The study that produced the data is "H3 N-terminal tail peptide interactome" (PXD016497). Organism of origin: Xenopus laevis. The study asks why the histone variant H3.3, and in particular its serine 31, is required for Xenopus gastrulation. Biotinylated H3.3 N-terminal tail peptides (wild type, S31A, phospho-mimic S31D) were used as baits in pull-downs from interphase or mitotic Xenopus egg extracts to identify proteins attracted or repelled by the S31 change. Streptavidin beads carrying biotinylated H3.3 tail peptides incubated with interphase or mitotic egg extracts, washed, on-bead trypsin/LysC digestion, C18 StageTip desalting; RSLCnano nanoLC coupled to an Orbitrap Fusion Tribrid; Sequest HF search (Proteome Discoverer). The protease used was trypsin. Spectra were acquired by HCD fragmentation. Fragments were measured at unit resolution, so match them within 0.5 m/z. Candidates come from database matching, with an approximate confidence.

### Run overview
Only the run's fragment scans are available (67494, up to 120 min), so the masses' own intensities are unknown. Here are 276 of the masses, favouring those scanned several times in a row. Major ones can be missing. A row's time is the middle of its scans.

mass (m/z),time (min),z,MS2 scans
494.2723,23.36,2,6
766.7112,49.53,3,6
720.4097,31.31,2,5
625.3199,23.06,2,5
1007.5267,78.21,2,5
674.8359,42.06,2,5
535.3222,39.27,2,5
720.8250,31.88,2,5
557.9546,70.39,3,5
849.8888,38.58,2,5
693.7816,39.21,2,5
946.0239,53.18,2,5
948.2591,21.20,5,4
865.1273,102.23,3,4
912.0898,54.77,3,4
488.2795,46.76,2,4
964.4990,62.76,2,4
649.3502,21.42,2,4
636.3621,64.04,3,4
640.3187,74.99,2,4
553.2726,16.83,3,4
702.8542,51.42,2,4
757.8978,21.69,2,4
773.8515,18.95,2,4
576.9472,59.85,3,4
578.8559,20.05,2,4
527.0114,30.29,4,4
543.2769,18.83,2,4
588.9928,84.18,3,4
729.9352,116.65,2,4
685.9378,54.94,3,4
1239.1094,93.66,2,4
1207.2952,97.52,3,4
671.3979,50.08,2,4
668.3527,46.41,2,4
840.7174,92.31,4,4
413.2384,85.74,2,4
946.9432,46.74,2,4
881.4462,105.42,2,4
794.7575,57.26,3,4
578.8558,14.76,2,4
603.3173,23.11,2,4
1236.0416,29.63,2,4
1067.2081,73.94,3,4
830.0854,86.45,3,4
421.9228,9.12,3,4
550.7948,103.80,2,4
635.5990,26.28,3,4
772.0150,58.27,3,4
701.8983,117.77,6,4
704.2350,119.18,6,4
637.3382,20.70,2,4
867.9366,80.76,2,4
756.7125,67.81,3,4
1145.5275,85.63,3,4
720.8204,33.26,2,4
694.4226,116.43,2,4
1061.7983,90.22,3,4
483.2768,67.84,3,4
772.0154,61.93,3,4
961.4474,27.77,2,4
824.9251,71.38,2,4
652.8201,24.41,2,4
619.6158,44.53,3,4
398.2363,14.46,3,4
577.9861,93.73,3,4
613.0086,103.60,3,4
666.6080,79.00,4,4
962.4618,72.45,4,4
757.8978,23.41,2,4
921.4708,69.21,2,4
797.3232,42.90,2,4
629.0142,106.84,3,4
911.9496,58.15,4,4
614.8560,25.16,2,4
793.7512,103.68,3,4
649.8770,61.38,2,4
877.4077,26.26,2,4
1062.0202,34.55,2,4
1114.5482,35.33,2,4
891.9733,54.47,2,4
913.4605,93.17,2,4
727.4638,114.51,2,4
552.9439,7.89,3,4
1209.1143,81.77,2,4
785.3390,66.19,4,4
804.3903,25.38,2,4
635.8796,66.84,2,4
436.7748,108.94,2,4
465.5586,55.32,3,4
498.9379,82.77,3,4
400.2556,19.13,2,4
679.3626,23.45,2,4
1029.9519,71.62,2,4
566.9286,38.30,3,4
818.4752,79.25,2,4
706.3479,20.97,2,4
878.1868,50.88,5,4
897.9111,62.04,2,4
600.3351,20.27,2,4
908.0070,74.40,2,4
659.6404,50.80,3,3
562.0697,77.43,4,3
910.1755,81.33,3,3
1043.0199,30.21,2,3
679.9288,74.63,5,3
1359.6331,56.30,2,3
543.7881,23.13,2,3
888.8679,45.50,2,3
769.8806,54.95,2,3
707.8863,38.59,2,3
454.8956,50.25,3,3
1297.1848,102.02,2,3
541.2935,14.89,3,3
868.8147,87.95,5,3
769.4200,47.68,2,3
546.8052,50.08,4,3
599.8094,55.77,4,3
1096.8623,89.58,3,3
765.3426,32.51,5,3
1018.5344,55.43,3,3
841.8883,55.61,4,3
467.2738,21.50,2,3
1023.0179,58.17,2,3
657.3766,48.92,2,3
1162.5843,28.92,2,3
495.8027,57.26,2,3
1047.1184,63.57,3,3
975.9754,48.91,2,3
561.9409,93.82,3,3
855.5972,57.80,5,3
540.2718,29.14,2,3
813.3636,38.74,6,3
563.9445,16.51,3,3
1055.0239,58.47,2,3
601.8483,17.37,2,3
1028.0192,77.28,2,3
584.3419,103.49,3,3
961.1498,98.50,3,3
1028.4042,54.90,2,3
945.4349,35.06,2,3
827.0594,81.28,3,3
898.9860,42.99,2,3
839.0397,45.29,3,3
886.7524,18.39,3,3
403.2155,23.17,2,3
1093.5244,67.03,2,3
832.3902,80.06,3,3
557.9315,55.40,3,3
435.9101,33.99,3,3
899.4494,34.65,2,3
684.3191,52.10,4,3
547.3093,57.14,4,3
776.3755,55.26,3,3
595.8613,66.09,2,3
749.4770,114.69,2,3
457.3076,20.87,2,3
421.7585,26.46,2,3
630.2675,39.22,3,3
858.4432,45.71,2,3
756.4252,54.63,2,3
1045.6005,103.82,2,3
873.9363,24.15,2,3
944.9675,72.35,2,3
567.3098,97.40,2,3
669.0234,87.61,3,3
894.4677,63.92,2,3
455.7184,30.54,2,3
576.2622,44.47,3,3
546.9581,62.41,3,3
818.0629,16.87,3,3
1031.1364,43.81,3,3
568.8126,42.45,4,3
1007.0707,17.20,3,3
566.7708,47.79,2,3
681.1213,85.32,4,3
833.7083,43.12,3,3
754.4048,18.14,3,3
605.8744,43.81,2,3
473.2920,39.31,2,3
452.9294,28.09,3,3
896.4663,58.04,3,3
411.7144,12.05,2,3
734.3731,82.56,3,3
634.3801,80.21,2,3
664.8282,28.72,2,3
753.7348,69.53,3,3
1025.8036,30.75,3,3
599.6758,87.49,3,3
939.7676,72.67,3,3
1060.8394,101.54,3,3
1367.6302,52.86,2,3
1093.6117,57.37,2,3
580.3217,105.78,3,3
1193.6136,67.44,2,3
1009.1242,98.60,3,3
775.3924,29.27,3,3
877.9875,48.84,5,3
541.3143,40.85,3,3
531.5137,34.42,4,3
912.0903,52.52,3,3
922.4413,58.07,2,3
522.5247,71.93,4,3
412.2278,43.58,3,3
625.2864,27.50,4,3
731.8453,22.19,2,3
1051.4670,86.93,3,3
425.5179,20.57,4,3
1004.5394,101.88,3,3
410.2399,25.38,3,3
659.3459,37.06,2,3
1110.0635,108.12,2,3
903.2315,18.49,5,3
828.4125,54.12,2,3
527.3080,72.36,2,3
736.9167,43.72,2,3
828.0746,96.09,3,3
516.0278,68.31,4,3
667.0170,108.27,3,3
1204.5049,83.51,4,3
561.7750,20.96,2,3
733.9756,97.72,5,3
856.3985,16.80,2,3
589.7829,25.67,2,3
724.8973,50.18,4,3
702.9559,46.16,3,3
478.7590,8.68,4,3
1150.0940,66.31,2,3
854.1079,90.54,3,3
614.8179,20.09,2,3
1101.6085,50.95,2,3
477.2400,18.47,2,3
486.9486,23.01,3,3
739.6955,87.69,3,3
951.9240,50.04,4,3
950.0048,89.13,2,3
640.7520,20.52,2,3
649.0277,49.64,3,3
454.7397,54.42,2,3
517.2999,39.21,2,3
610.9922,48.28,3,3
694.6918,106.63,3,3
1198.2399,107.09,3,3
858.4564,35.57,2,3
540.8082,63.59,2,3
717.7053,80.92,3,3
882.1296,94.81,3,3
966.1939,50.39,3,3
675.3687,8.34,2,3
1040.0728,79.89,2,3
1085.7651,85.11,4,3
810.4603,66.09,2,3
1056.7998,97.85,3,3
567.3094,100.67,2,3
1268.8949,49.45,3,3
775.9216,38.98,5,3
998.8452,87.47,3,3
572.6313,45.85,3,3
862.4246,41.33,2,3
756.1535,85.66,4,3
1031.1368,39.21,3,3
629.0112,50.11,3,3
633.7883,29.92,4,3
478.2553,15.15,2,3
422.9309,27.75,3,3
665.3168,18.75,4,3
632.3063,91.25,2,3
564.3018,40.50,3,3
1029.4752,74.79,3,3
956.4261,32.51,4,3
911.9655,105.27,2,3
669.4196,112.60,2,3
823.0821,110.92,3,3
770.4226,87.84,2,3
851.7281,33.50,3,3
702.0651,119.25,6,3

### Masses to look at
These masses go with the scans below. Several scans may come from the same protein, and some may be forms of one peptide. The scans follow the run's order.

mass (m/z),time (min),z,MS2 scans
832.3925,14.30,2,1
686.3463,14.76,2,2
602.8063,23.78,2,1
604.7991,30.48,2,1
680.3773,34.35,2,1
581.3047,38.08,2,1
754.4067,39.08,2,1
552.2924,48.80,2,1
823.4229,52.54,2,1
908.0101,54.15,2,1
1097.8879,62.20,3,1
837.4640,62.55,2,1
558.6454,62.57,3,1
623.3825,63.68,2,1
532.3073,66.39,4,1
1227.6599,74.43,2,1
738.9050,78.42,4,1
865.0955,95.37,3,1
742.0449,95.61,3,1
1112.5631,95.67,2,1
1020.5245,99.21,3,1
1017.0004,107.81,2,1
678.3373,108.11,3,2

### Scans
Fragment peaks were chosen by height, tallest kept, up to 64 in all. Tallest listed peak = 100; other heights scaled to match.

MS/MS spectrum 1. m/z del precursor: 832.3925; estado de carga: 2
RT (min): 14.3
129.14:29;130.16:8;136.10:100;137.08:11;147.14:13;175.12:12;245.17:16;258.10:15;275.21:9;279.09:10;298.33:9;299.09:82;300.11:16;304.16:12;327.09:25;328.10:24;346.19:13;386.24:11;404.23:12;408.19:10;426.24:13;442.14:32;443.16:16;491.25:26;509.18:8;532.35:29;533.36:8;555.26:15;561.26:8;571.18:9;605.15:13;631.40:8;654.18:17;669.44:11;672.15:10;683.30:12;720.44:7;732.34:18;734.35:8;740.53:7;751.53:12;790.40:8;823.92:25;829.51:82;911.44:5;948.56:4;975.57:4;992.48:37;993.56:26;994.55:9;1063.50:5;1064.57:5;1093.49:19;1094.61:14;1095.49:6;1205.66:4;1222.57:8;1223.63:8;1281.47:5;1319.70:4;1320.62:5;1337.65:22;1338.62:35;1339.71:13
Explained peaks: 147.14 is y1, 258.10 is y2-NH3, 275.21 is y2, 299.09 is a2, 327.09 is b2, 386.24 is y3-H2O, 404.23 is y3, 442.14 is b3, 532.35 is y4, 533.36 is y4 13C, 571.18 is b4, 631.40 is y5, 654.18 is b5-H2O, 669.44 is y11^2+, 672.15 is b5, 732.34 is y6, 829.51 is y7, 975.57 is y8-NH3, 992.48 is y8, 993.56 is y8 13C, 1093.49 is y9, 1094.61 is y9 13C, 1205.66 is y10-NH3, 1222.57 is y10, 1319.70 is y11-H2O, 1320.62 is y11-NH3, 1337.65 is y11
Ranking:
- YYDETYPTVKEQK, 0.99
Protein: Coatomer subunit zeta (Copz1, Q801P3)

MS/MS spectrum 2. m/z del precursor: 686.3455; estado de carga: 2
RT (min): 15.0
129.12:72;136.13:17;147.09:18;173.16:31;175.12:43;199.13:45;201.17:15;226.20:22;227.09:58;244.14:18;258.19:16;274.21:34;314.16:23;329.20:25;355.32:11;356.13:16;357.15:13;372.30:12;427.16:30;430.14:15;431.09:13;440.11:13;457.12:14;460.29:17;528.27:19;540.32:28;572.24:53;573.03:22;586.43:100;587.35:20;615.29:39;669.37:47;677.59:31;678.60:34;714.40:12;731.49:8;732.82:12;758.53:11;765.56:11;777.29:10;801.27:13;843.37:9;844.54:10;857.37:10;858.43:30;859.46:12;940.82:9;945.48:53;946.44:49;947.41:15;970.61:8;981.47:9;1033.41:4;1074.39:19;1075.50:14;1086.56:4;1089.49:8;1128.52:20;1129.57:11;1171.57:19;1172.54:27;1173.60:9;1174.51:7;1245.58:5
Explained peaks: 173.16 is a2, 175.12 is y1, 201.17 is b2, 329.20 is y3, 427.16 is b4, 440.11 is y4-NH3, 457.12 is y4, 528.27 is y5, 586.43 is y12^2+, 615.29 is y6, 677.59 is p-H2O^2+, 714.40 is y7, 801.27 is y8, 844.54 is b9, 858.43 is y9, 859.46 is y9 13C, 945.48 is y10, 1074.39 is y11, 1075.50 is y11 13C, 1171.57 is y12
Ranking:
- SLPESGSVSAQPGR, 0.99
Protein: a variant or close relative of Drebrin-like protein A (dbnl-a, Q7ZXQ9)

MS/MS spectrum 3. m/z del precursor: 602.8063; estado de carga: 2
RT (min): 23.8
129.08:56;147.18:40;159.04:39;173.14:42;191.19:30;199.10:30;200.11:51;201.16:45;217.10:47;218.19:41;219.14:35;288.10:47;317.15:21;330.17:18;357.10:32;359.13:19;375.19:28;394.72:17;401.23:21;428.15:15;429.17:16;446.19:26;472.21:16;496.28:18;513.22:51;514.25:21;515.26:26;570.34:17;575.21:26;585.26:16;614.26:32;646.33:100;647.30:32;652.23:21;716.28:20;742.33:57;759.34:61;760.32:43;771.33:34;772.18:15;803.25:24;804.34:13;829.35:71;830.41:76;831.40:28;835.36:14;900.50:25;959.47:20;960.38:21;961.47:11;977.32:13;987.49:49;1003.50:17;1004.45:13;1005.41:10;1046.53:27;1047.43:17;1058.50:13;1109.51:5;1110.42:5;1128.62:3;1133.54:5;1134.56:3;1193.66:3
Explained peaks: 129.08 is y1-H2O, 147.18 is y1, 159.04 is b2, 200.11 is y2-H2O, 317.15 is y3, 357.10 is b4-H2O, 375.19 is b4, 428.15 is b5-H2O, 429.17 is y4-NH3 or b5-NH3, 446.19 is b5 or y4, 575.21 is y5, 646.33 is y6, 647.30 is y6 13C, 759.34 is y7 or b8, 830.41 is y8, 831.40 is y8 13C, 959.47 is y9, 987.49 is b10, 1046.53 is y10, 1047.43 is y10 13C, 1058.50 is b11, 1133.54 is y11, 1134.56 is y11 13C
Ranking:
- ASSEAIAEEVAK, 0.99
Protein: histidine--tRNA ligase (hars2.L, A0A1L8GX00)

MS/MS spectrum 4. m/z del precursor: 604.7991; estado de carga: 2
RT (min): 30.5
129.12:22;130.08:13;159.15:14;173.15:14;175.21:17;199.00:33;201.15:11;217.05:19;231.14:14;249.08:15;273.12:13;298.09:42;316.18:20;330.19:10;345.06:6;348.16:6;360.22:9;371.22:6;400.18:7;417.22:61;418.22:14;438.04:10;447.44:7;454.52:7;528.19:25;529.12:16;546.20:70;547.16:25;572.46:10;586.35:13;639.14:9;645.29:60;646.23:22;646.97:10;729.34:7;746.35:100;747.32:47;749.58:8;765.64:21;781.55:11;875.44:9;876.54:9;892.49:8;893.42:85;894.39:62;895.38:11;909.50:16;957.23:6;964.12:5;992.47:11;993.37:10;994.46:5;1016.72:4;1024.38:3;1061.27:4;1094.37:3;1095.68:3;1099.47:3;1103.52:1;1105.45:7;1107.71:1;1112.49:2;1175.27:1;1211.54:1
Explained peaks: 175.21 is y1, 199.00 is b2-H2O, 217.05 is b2, 298.09 is b3-H2O, 316.18 is b3, 360.22 is y3, 400.18 is y4-NH3, 417.22 is y4, 418.22 is y4 13C, 447.44 is y8^2+, 528.19 is y5-H2O, 546.20 is y5, 547.16 is y5 13C, 645.29 is y6, 646.23 is y6 13C, 729.34 is y7-NH3, 746.35 is y7, 747.32 is y7 13C, 875.44 is y8-H2O, 893.42 is y8, 894.39 is y8 13C, 992.47 is y9
Ranking:
- ESVFTVEGGQR, 0.99
Protein: Prohibitin (phb2.S, Q6DEB3)

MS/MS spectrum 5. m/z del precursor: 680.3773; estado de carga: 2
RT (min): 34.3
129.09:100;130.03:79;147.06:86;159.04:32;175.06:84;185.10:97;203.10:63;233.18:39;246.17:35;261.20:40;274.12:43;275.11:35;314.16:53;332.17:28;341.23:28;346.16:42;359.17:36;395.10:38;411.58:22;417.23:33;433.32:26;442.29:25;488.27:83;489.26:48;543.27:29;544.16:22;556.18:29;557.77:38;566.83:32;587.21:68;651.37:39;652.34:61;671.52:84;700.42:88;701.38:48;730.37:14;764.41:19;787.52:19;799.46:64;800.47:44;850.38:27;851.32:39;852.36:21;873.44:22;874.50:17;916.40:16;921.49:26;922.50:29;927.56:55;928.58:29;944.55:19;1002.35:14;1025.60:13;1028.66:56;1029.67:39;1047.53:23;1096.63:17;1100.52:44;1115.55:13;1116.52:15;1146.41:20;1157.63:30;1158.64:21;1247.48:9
Explained peaks: 129.09 is y1-H2O, 147.06 is y1, 175.06 is a2, 185.10 is b2-H2O, 203.10 is b2, 314.16 is b3-H2O, 332.17 is b3, 346.16 is y3, 417.23 is y4, 433.32 is b4, 488.27 is y5, 543.27 is b5-H2O, 587.21 is y6, 671.52 is p-H2O^2+, 700.42 is y7, 701.38 is y7 13C, 799.46 is y8, 927.56 is y9, 928.58 is y9 13C, 1028.66 is y10, 1029.67 is y10 13C, 1157.63 is y11, 1158.64 is y11 13C
Ranking:
- TTETQVLVAAAQK, 0.99
Protein: histidine--tRNA ligase (hars2.L, A0A1L8GX00)

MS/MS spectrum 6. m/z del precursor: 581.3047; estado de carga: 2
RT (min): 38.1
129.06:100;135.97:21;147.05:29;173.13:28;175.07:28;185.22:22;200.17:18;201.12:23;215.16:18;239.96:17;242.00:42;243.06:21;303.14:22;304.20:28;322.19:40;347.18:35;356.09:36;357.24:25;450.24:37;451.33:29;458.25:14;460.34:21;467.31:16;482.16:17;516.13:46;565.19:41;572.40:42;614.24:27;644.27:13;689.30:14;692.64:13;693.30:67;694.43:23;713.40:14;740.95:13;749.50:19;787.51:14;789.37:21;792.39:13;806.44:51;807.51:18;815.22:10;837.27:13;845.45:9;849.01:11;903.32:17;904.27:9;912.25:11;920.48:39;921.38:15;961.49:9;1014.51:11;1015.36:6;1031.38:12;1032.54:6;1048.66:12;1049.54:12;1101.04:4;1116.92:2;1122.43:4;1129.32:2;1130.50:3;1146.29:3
Explained peaks: 175.07 is y1, 215.16 is y2-NH3, 242.00 is b2, 303.14 is y3, 347.18 is y6^2+, 356.09 is b3, 450.24 is y4, 565.19 is y5, 572.40 is p-H2O^2+, 693.30 is y6, 694.43 is y6 13C, 789.37 is y7-NH3, 806.44 is y7, 807.51 is y7 13C, 920.48 is y8, 921.38 is y8 13C
Ranking:
- (ac)-AQNLKDFAGR, 0.99
Protein: Prohibitin (phb2.S, Q6DEB3)

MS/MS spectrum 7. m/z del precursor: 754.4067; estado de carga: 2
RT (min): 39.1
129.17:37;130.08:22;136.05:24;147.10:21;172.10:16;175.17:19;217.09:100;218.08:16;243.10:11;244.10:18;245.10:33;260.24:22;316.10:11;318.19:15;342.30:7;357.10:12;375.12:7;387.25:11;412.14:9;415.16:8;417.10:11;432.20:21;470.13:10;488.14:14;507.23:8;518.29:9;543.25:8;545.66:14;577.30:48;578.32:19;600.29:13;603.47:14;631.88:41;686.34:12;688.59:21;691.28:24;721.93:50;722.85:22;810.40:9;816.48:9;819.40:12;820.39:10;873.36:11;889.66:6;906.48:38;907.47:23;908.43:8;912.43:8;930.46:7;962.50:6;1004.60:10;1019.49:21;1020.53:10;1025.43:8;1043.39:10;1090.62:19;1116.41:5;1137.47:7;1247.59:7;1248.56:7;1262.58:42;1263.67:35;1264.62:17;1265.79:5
Explained peaks: 129.17 is y1-H2O, 136.05 is Imm-Y, 147.10 is y1, 217.09 is a2, 243.10 is y2-NH3, 245.10 is b2, 260.24 is y2, 417.10 is b4, 470.13 is b5-H2O, 488.14 is b5, 577.30 is y5, 578.32 is y5 13C, 603.47 is y11^2+, 631.88 is y12^2+, 688.59 is y13^2+, 691.28 is y6, 816.48 is b8, 819.40 is y7, 906.48 is y8, 907.47 is y8 13C, 912.43 is b9-H2O, 930.46 is b9, 1019.49 is y9, 1020.53 is y9 13C, 1090.62 is y10, 1247.59 is b12, 1248.56 is b12 13C, 1262.58 is y12, 1263.67 is y12 13C
Ranking:
- MIGDALSKNPGYLK at M+1, 0.99
Protein: Prohibitin (phb2.S, Q6DEB3)

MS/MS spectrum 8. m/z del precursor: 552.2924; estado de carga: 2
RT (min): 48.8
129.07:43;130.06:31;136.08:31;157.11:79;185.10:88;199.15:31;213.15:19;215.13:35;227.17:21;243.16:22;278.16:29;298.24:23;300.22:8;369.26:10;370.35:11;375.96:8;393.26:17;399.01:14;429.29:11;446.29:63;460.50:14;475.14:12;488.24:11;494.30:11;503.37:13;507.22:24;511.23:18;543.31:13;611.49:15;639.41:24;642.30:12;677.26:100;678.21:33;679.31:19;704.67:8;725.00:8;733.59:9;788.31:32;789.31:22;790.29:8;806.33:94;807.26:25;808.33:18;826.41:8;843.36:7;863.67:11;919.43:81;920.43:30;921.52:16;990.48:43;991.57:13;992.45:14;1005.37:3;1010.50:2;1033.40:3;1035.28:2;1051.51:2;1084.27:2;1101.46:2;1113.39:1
Explained peaks: 129.07 is y1-H2O, 157.11 is a2, 185.10 is b2, 278.16 is y2, 298.24 is b3, 393.26 is y3, 460.50 is y8^2+, 507.22 is y4, 543.31 is p-H2O^2+, 677.26 is y6, 678.21 is y6 13C, 806.33 is y7, 807.26 is y7 13C, 826.41 is b8, 919.43 is y8, 920.43 is y8 13C, 990.48 is y9, 991.57 is y9 13C
Ranking:
- LAIEGLNDMK, 0.99
Protein: histidine--tRNA ligase (hars2.L, A0A1L8GX00)

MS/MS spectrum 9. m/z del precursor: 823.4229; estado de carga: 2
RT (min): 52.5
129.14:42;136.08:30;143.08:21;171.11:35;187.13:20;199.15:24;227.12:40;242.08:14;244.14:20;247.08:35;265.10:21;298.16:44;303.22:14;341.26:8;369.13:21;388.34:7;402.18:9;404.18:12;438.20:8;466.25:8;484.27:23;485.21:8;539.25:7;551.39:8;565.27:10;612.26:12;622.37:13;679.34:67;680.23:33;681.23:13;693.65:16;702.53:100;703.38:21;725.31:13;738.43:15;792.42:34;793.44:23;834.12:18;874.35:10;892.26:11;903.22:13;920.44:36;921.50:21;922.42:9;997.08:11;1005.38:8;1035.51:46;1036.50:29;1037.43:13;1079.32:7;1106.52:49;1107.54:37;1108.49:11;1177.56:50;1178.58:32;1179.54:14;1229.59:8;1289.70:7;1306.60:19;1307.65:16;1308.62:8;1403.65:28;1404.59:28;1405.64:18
Explained peaks: 136.08 is Imm-Y, 143.08 is a2, 171.11 is b2, 242.08 is b3, 303.22 is y2, 402.18 is y3, 539.25 is b6, 565.27 is y4, 622.37 is y5, 679.34 is y6, 680.23 is y6 13C, 702.53 is y13^2+, 725.31 is b8, 792.42 is y7, 793.44 is y7 13C, 920.44 is y8, 921.50 is y8 13C, 1005.38 is b11-H2O, 1035.51 is y9, 1036.50 is y9 13C, 1106.52 is y10, 1107.54 is y10 13C, 1177.56 is y11, 1178.58 is y11 13C, 1289.70 is y12-NH3, 1306.60 is y12, 1307.65 is y12 13C, 1403.65 is y13, 1404.59 is y13 13C
Ranking:
- GLAPEAADQIGGYVQR at M+1, 0.99
Protein: histidine--tRNA ligase (hars2.L, A0A1L8GX00)

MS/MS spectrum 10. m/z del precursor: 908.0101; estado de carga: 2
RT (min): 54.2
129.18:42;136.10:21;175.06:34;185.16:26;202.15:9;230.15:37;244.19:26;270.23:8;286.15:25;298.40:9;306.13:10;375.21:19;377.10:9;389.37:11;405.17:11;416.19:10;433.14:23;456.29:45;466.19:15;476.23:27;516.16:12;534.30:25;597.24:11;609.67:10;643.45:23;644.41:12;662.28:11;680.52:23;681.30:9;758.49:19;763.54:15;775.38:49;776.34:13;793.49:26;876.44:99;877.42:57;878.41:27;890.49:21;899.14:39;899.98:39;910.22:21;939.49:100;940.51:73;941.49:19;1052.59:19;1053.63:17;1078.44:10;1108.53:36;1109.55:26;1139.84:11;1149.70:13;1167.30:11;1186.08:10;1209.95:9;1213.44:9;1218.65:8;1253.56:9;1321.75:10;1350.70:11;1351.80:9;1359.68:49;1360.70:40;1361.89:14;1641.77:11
Explained peaks: 136.10 is Imm-Y, 175.06 is y1, 185.16 is a2, 286.15 is y2-NH3, 456.29 is b4, 466.19 is y3, 680.52 is y12^2+, 758.49 is y13^2+, 876.44 is y7, 877.42 is y7 13C, 899.14 is p-H2O^2+, 899.98 is p-NH3^2+, 939.49 is b9, 940.51 is b9 13C, 1052.59 is b10, 1078.44 is y9, 1149.70 is b11, 1218.65 is b12-H2O, 1321.75 is a13, 1359.68 is y12, 1360.70 is y12 13C
Ranking:
- VLSRPLASDLPSLYQR, 0.99
Protein: Prohibitin (phb2.S, Q6DEB3)

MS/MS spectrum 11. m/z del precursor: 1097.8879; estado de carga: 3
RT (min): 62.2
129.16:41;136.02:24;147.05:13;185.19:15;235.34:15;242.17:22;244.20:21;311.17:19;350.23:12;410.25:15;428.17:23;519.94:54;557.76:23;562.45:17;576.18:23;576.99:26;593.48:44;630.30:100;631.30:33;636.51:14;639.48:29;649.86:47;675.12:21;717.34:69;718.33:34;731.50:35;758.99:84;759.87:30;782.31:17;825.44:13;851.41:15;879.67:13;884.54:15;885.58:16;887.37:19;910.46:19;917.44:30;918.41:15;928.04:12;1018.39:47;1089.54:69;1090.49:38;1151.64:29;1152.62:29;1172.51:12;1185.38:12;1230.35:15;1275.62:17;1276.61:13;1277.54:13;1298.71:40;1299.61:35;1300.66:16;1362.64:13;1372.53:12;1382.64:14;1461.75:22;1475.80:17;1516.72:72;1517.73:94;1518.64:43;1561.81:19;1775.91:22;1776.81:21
Explained peaks: 129.16 is y1-H2O, 136.02 is Imm-Y, 147.05 is y1, 185.19 is b2, 519.94 is b9^2+, 576.18 is b10^2+, 630.30 is y6, 631.30 is y6 13C, 649.86 is b11^2+, 717.34 is y7, 718.33 is y7 13C, 731.50 is b12^2+, 758.99 is y16^2+, 782.31 is b7, 879.67 is b15-H2O^2+, 910.46 is b8, 917.44 is y9, 918.41 is y9 13C, 928.04 is b16-H2O^2+, 1018.39 is y10, 1089.54 is y11, 1090.49 is y11 13C, 1151.64 is b10, 1275.62 is y13, 1276.61 is y13 13C, 1298.71 is b11, 1299.61 is b11 13C, 1362.64 is y14, 1461.75 is b12, 1516.72 is y16, 1775.91 is b15, 1776.81 is b15 13C
Ranking:
- IAPTRNEQQLFYVSQPGSSVATSLSPGEAEK, 0.99
Protein: Double-strand break repair protein MRE11 (mre11, Q9W6K1)

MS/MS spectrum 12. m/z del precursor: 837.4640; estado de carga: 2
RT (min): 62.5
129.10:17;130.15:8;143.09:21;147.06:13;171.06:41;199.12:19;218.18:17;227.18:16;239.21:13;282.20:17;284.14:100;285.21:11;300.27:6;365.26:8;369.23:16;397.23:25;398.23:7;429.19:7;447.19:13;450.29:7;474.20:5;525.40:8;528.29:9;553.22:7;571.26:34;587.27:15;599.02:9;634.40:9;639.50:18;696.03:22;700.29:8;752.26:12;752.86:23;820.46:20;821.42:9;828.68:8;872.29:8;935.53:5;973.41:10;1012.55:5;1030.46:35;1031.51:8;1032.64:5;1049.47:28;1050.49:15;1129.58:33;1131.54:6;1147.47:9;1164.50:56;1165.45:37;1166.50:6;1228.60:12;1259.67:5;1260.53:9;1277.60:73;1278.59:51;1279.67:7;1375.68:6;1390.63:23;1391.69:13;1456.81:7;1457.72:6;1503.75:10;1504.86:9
Explained peaks: 129.10 is y1-H2O, 143.09 is a2, 147.06 is y1, 171.06 is b2, 218.18 is y2, 284.14 is b3, 365.26 is y3, 369.23 is a4, 397.23 is b4, 398.23 is b4 13C, 525.40 is y9^2+, 599.02 is b11^2+, 634.40 is y5, 639.50 is y11^2+, 696.03 is y12^2+, 752.86 is y13^2+, 820.46 is y7, 821.42 is y7 13C, 828.68 is p-H2O^2+, 935.53 is y8, 1012.55 is a10, 1049.47 is y9, 1050.49 is y9 13C, 1147.47 is y10-NH3, 1164.50 is y10, 1165.45 is y10 13C, 1259.67 is y11-H2O, 1260.53 is y11-NH3, 1277.60 is y11, 1278.59 is y11 13C, 1390.63 is y12, 1391.69 is y12 13C, 1456.81 is b13, 1457.72 is b13 13C, 1503.75 is y13, 1504.86 is y13 13C
Ranking:
- AVLILDNDGERLFAK, 0.99
Protein: Coatomer subunit zeta (Copz1, Q801P3)

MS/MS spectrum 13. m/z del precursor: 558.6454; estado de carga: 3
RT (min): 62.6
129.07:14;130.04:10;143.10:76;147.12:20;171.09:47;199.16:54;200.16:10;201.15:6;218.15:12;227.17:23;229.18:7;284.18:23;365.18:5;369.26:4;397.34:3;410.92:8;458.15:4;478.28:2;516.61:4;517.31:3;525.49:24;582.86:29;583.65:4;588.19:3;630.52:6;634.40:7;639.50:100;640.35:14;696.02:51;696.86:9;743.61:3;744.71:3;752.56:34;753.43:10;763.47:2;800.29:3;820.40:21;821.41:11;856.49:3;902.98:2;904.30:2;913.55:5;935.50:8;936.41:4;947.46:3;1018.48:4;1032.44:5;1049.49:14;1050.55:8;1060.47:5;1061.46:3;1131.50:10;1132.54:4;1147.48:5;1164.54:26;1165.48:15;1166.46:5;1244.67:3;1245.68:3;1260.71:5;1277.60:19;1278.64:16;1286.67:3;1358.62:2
Same neutral mass as scan 12, in a different charge state and at about the same time. Recurring here: scan 12's y8, y9, y9^2+, y10, y11, y11^2+, y12^2+ and y13^2+.
Explained peaks: 129.07 is y1-H2O, 143.10 is a2, 147.12 is y1, 171.09 is b2, 199.16 is b4^2+, 218.15 is y2, 284.18 is b3, 365.18 is y3, 369.26 is a4, 397.34 is b4, 410.92 is y7^2+, 478.28 is y4, 525.49 is y9^2+, 582.86 is y10^2+, 634.40 is y5, 639.50 is y11^2+, 696.02 is y12^2+, 752.56 is y13^2+, 763.47 is y6, 820.40 is y7, 821.41 is y7 13C, 935.50 is y8, 936.41 is y8 13C, 1032.44 is y9-NH3, 1049.49 is y9, 1050.55 is y9 13C, 1147.48 is y10-NH3, 1164.54 is y10, 1165.48 is y10 13C, 1277.60 is y11, 1278.64 is y11 13C
Ranking:
- AVLILDNDGERLFAK, 0.99
Protein: Coatomer subunit zeta (Copz1, Q801P3)

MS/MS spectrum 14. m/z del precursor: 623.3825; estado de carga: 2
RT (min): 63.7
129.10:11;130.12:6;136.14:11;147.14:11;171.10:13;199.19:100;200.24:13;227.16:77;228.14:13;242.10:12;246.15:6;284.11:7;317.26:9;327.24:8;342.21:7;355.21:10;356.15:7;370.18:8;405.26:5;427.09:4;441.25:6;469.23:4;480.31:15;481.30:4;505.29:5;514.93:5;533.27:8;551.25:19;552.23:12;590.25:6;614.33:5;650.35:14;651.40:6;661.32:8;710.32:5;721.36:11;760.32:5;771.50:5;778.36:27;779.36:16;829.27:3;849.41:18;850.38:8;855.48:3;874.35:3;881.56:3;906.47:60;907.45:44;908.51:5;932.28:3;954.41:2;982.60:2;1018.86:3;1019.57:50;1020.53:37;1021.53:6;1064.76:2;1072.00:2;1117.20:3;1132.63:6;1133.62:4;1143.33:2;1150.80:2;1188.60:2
Explained peaks: 129.10 is y1-H2O, 136.14 is Imm-Y, 147.14 is y1, 199.19 is a2, 227.16 is b2, 246.15 is y2, 317.26 is y3, 480.31 is y4, 481.30 is y4 13C, 533.27 is y5-H2O, 551.25 is y5, 614.33 is p-H2O^2+, 650.35 is y6, 651.40 is y6 13C, 721.36 is y7, 778.36 is y8, 779.36 is y8 13C, 849.41 is y9, 850.38 is y9 13C, 906.47 is y10, 907.45 is y10 13C, 982.60 is b11-H2O, 1019.57 is y11, 1020.53 is y11 13C, 1132.63 is y12, 1133.62 is y12 13C
Ranking:
- LLLGAGAVAYAVK, 0.99
Protein: Prohibitin (phb2.S, Q6DEB3)

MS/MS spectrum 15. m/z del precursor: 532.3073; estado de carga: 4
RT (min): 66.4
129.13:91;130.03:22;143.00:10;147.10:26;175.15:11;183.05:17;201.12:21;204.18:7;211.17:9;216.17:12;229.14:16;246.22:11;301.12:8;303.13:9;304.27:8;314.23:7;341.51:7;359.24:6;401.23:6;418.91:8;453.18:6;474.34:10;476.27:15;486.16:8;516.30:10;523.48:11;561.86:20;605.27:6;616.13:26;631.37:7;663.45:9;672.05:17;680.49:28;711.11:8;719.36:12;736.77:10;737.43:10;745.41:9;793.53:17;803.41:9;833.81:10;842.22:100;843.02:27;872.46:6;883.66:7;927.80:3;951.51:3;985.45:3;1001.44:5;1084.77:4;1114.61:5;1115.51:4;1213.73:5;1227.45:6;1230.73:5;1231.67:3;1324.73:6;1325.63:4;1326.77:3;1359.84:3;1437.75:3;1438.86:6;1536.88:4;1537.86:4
Explained peaks: 129.13 is y1-H2O, 147.10 is y1, 201.12 is a2, 211.17 is b2-H2O, 229.14 is b2, 246.22 is y2, 359.24 is y3, 474.34 is y4, 523.48 is y14-H2O^3+ or b5-H2O, 561.86 is y15^3+, 616.13 is y11^2+, 680.49 is y12^2+, 736.77 is y13^2+, 793.53 is y14^2+, 842.22 is y15^2+, 1213.73 is y11-NH3, 1230.73 is y11, 1231.67 is y11 13C, 1359.84 is y12
Ranking:
- IDSKPLLEGTTLRVEDLVK, 0.99
Protein: Double-strand break repair protein MRE11 (mre11, Q9W6K1)

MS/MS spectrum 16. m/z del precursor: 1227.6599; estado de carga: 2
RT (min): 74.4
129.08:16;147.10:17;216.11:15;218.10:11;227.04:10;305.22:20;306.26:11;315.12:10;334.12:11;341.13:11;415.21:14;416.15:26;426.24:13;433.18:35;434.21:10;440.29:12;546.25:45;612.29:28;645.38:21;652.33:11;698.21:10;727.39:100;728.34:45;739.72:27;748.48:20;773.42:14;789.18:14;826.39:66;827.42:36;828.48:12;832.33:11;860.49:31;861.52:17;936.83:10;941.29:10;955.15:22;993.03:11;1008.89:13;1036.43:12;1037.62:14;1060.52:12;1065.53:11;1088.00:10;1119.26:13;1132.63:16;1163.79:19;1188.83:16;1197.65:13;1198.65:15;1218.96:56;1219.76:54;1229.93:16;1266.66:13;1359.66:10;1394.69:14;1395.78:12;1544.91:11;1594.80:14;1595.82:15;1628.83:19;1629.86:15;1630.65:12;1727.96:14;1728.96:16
Explained peaks: 129.08 is y1-H2O, 147.10 is y1, 218.10 is y2, 305.22 is y3, 415.21 is y4-H2O, 416.15 is y4-NH3, 433.18 is y4, 434.21 is y4 13C, 440.29 is b4, 546.25 is y5, 612.29 is b6, 645.38 is y6, 727.39 is b7, 728.34 is b7 13C, 748.48 is b14^2+, 773.42 is y7, 826.39 is b8, 827.42 is b8 13C, 860.49 is y8, 861.52 is y8 13C, 955.15 is b18^2+, 1036.43 is b10, 1060.52 is y10, 1119.26 is b21^2+, 1218.96 is p-H2O^2+, 1266.66 is b12, 1394.69 is b13, 1395.78 is b13 13C, 1594.80 is b15, 1595.82 is b15 13C, 1628.83 is y15, 1629.86 is y15 13C, 1727.96 is y16, 1728.96 is y16 13C
Ranking:
- VALRGDDVPLTEQTVSQVLQSAK, 0.99
Protein: Coatomer subunit zeta (Copz1, Q801P3)

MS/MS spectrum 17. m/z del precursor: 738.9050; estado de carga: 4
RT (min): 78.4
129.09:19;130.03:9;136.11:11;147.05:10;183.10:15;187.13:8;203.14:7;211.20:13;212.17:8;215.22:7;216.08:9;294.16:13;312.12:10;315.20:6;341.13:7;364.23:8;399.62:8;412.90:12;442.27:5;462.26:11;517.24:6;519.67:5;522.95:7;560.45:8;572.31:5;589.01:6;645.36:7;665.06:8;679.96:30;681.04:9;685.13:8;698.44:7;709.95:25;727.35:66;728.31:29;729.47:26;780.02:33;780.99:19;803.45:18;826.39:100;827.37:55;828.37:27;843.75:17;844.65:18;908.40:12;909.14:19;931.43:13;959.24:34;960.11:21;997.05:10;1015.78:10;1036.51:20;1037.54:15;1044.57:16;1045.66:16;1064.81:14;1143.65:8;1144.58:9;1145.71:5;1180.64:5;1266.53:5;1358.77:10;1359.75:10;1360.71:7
Against scan 16, this peptide measures about 498.29 Da heavier. Recurring here: scan 16's b7, b8, b10, b12 and y1. Shifted by that mass: that scan's y3 to 803.45 (y7 here), y4 to 931.43 (y8 here), y5 to 1044.57 (y9 here), y6 to 1143.65 (y10 here), y8 to 1358.77 (y12 here).
Explained peaks: 129.09 is y1-H2O, 147.05 is y1, 364.23 is b7^2+, 462.26 is b9^2+, 517.24 is y4, 522.95 is y9^2+, 572.31 is y10^2+, 645.36 is y5, 679.96 is y12^2+, 709.95 is y19^3+, 727.35 is b7, 728.31 is b7 13C, 780.02 is y14^2+, 803.45 is y7, 826.39 is b8, 827.37 is b8 13C, 843.75 is y15^2+, 908.40 is y16^2+, 931.43 is y8, 959.24 is y17^2+, 1015.78 is y18^2+, 1036.51 is b10, 1037.54 is b10 13C, 1044.57 is y9, 1143.65 is y10, 1266.53 is b12, 1358.77 is y12, 1359.75 is y12 13C
Ranking:
- VALRGDDVPLTEQTVSQVLQSAKEQIK, 0.99
Protein: Coatomer subunit zeta (Copz1, Q801P3)

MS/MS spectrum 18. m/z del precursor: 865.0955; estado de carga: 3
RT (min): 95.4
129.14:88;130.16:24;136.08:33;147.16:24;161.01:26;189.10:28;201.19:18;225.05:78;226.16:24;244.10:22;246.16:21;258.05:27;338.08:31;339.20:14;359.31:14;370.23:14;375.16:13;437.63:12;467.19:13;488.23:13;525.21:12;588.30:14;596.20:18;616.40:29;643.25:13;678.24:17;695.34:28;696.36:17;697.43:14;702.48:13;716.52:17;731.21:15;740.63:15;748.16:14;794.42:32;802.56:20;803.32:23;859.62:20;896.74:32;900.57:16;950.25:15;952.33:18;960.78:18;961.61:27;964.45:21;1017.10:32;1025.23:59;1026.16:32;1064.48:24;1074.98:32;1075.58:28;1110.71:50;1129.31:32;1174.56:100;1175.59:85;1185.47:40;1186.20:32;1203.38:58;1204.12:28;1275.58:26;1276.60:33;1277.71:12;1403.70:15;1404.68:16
Explained peaks: 129.14 is y1-H2O, 147.16 is y1, 161.01 is a2, 189.10 is b2, 246.16 is y2 or b3, 359.31 is y3, 375.16 is b4, 488.23 is y4, 740.63 is y19^3+, 802.56 is y21^3+ or b8, 896.74 is y15^2+ or b16^2+, 1025.23 is y17^2+, 1074.98 is y18^2+, 1174.56 is y20^2+ or b21^2+, 1203.38 is y21^2+
Ranking:
- GMGEAVQEFVDKEEKDALEELVK, 0.99
Protein: Double-strand break repair protein MRE11 (mre11, Q9W6K1)

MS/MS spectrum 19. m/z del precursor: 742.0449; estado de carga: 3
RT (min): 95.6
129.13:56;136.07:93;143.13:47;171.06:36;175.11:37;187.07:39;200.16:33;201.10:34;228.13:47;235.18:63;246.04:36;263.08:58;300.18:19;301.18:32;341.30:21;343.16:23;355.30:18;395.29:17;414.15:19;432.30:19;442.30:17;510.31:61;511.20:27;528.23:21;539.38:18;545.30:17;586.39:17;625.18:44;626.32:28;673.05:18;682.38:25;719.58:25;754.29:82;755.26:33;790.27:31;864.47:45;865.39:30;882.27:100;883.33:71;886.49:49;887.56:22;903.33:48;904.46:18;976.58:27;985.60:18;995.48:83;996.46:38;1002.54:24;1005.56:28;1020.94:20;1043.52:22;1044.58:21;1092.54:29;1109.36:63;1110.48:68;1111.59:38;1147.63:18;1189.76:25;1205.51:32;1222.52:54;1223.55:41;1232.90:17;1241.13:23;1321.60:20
Explained peaks: 136.07 is Imm-Y, 175.11 is y1, 235.18 is a2, 263.08 is b2, 510.31 is y4, 511.20 is y4 13C, 625.18 is y5, 754.29 is y6, 755.26 is y6 13C, 790.27 is b7, 882.27 is y7, 883.33 is y7 13C, 903.33 is b8, 904.46 is b8 13C, 995.48 is y8, 996.46 is y8 13C, 1002.54 is b9, 1109.36 is y9, 1222.52 is y10, 1223.55 is y10 13C, 1321.60 is y11
Ranking:
- VYLNADNLVLNLQEDSFTR, 0.99
Protein: Prohibitin (phb2.S, Q6DEB3)

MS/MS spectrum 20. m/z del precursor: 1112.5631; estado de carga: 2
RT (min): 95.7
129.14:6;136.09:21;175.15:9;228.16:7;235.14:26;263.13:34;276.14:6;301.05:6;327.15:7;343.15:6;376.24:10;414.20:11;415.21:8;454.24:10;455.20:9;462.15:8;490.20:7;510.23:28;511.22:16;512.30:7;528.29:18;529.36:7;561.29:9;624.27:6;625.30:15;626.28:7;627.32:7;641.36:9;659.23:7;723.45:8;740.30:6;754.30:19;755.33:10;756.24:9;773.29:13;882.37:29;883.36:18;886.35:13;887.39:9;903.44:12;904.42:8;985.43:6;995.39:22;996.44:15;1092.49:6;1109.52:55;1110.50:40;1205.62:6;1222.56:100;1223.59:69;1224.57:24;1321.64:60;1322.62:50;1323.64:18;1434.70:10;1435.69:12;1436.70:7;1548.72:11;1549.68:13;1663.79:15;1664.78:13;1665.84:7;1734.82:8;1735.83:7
Same neutral mass as scan 19, in a different charge state and at about the same time. Shared peaks include that scan's y4, y5, y6, y7, y8, y9, y10 and y11.
Explained peaks: 136.09 is Imm-Y, 175.15 is y1, 235.14 is a2, 263.13 is b2, 276.14 is y2, 376.24 is b3, 462.15 is a4, 490.20 is b4, 510.23 is y4, 561.29 is b5, 625.30 is y5, 626.28 is y5 13C, 659.23 is b6-NH3, 754.30 is y6, 755.33 is y6 13C, 773.29 is b7-NH3, 882.37 is y7, 883.36 is y7 13C, 886.35 is b8-NH3, 887.39 is b8-NH3 13C, 903.44 is b8, 904.42 is b8 13C, 985.43 is b9-NH3, 995.39 is y8, 996.44 is y8 13C, 1092.49 is y9-NH3, 1109.52 is y9, 1110.50 is y9 13C, 1205.62 is y10-NH3, 1222.56 is y10, 1223.59 is y10 13C, 1321.64 is y11, 1322.62 is y11 13C, 1434.70 is y12, 1548.72 is y13, 1549.68 is y13 13C, 1663.79 is y14, 1664.78 is y14 13C, 1734.82 is y15, 1735.83 is y15 13C
Ranking:
- VYLNADNLVLNLQEDSFTR, 0.99
Protein: Prohibitin (phb2.S, Q6DEB3)

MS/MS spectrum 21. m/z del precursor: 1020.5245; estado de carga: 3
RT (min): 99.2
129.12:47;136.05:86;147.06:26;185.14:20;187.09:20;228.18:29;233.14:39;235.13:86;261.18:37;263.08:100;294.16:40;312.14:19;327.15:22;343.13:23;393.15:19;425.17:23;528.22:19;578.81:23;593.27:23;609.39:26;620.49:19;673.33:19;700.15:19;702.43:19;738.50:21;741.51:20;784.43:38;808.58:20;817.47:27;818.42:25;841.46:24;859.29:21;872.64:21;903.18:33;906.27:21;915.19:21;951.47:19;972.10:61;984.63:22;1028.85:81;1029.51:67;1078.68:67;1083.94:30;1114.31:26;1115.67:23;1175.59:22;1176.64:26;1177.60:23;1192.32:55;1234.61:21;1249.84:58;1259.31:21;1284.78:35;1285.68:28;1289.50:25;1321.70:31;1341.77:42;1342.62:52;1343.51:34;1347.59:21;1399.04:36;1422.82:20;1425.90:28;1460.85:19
Explained peaks: 129.12 is y1-H2O, 136.05 is Imm-Y, 147.06 is y1, 235.13 is a2, 263.08 is b2, 294.16 is y2, 393.15 is y3, 593.27 is y5, 903.18 is b8, 915.19 is y16^2+, 972.10 is y17^2+, 1028.85 is y18^2+, 1115.67 is b10, 1175.59 is b21^2+, 1284.78 is y23^2+, 1341.77 is y24^2+, 1342.62 is b12
Ranking:
- VYLNADNLVLNLQEDSFTRGSDSLVFK at M+2, 0.85
- VYLNADNLVLN(deam)LQEDSFTRGSDSLVFK at M+1, 0.05
Protein: Prohibitin (phb2.S, Q6DEB3)

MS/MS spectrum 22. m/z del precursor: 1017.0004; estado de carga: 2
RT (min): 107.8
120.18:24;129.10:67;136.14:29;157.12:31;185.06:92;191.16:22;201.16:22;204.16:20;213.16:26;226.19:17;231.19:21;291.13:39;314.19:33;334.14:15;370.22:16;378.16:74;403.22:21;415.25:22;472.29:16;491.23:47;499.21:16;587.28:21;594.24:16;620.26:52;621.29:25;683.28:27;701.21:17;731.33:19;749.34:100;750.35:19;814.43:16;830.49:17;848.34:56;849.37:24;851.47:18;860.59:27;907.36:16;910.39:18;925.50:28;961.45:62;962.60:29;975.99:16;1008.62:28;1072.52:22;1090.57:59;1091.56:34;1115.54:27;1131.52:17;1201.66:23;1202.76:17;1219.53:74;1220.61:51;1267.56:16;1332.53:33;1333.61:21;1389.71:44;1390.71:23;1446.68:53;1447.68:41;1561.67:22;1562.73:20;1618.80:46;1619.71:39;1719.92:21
Explained peaks: 129.10 is y1-H2O, 157.12 is a2, 185.06 is b2, 204.16 is y2, 291.13 is y3, 314.19 is b3, 378.16 is y4, 415.25 is b4, 472.29 is b5, 491.23 is y5, 587.28 is b6, 620.26 is y6, 621.29 is y6 13C, 683.28 is b8-H2O, 701.21 is b8, 731.33 is y7-H2O, 749.34 is y7, 750.35 is y7 13C, 814.43 is b9, 848.34 is y8, 849.37 is y8 13C, 851.47 is y17-H2O^2+, 860.59 is y17^2+, 961.45 is y9, 962.60 is y9 13C, 1072.52 is b11 or y10-H2O, 1090.57 is y10, 1091.56 is y10 13C, 1219.53 is y11, 1220.61 is y11 13C, 1332.53 is y12, 1333.61 is y12 13C, 1389.71 is y13, 1390.71 is y13 13C, 1446.68 is y14, 1447.68 is y14 13C, 1561.67 is y15, 1562.73 is y15 13C, 1618.80 is y16, 1619.71 is y16 13C, 1719.92 is y17
Ranking:
- LAETGDGGLEELVEELSSGK, 0.99
Protein: Drebrin-like protein A (dbnl-a, Q7ZXQ9) (or a close relative)

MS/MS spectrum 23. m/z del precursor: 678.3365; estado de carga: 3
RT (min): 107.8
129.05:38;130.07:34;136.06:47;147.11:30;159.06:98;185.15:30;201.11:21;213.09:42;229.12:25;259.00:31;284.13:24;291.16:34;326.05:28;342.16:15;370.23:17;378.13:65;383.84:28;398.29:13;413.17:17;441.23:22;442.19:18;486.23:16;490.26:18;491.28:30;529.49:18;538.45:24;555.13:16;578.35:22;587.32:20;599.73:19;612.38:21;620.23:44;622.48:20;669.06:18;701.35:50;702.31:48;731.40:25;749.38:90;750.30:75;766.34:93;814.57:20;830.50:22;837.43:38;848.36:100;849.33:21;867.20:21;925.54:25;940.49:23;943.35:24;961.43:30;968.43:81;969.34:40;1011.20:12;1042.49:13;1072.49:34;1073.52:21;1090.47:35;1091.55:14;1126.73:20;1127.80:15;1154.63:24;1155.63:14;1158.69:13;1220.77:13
The same neutral mass as scan 22, at another charge and at about the same time. The peaks in common include that scan's y3, y4, y5, y6, y7, y8, y9 and y10.
Explained peaks: 129.05 is y1-H2O, 147.11 is y1, 185.15 is b2, 291.16 is y3, 378.13 is y4, 491.28 is y5, 587.32 is b6, 620.23 is y6, 701.35 is b8, 731.40 is y7-H2O, 749.38 is y7, 830.50 is y8-H2O, 848.36 is y8, 849.33 is y8 13C, 943.35 is b10, 961.43 is y9, 1072.49 is b11, 1073.52 is b11 13C, 1090.47 is y10, 1091.55 is y10 13C
Ranking:
- LAETGDGGLEELVEELSSGK, 0.99
Protein: Drebrin-like protein A (dbnl-a, Q7ZXQ9) (or a close relative)

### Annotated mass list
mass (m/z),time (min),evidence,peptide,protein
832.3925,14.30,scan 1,YYDETYPTVKEQK,Copz1
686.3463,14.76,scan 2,SLPESGSVSAQPGR,a variant or close relative of dbnl-a
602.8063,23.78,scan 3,ASSEAIAEEVAK,hars2.L
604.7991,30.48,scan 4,ESVFTVEGGQR,phb2.S
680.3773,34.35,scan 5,TTETQVLVAAAQK,hars2.L
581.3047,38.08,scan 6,(ac)-AQNLKDFAGR,phb2.S
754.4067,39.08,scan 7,MIGDALSKNPGYLK at M+1,phb2.S
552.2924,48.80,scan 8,LAIEGLNDMK,hars2.L
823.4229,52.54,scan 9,GLAPEAADQIGGYVQR at M+1,hars2.L
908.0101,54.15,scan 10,VLSRPLASDLPSLYQR,phb2.S
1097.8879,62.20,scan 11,IAPTRNEQQLFYVSQPGSSVATSLSPGEAEK,mre11
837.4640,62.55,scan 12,AVLILDNDGERLFAK,Copz1
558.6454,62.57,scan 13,AVLILDNDGERLFAK,Copz1
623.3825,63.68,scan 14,LLLGAGAVAYAVK,phb2.S
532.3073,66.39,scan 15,IDSKPLLEGTTLRVEDLVK,mre11
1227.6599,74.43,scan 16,VALRGDDVPLTEQTVSQVLQSAK,Copz1
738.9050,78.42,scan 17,VALRGDDVPLTEQTVSQVLQSAKEQIK,Copz1
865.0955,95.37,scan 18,GMGEAVQEFVDKEEKDALEELVK,mre11
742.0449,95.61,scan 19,VYLNADNLVLNLQEDSFTR,phb2.S
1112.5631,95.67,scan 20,VYLNADNLVLNLQEDSFTR,phb2.S
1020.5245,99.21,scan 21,VYLNADNLVLNLQEDSFTRGSDSLVFK at M+2,phb2.S
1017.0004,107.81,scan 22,LAETGDGGLEELVEELSSGK,dbnl-a (or a close relative)
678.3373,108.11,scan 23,LAETGDGGLEELVEELSSGK,dbnl-a (or a close relative)

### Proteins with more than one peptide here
- Scans 1, 12, 13, 16 and 17: 4 peptides of Coatomer subunit zeta (Copz1, Q801P3). These scans cover residues 25-52 and 156-182 of its 187 residues.
- Scans 2, 22 and 23: 2 peptides of Drebrin-like protein A (dbnl-a, Q7ZXQ9) or of its close relatives.
- Scans 3, 5, 8 and 9: 4 peptides of histidine--tRNA ligase (hars2.L, A0A1L8GX00). These scans cover residues 45-56, 277-292, 313-322 and 431-443 of its 530 residues.
- Scans 4, 6, 7, 10, 14, 19, 20 and 21: 7 peptides of Prohibitin (phb2.S, Q6DEB3). These scans cover residues 2-11, 25-48, 108-123, 237-250 and 271-297 of its 301 residues.
- Scans 11, 15 and 18: 3 peptides of Double-strand break repair protein MRE11 (mre11, Q9W6K1). These scans cover residues 252-282, 419-437 and 456-478 of its 711 residues.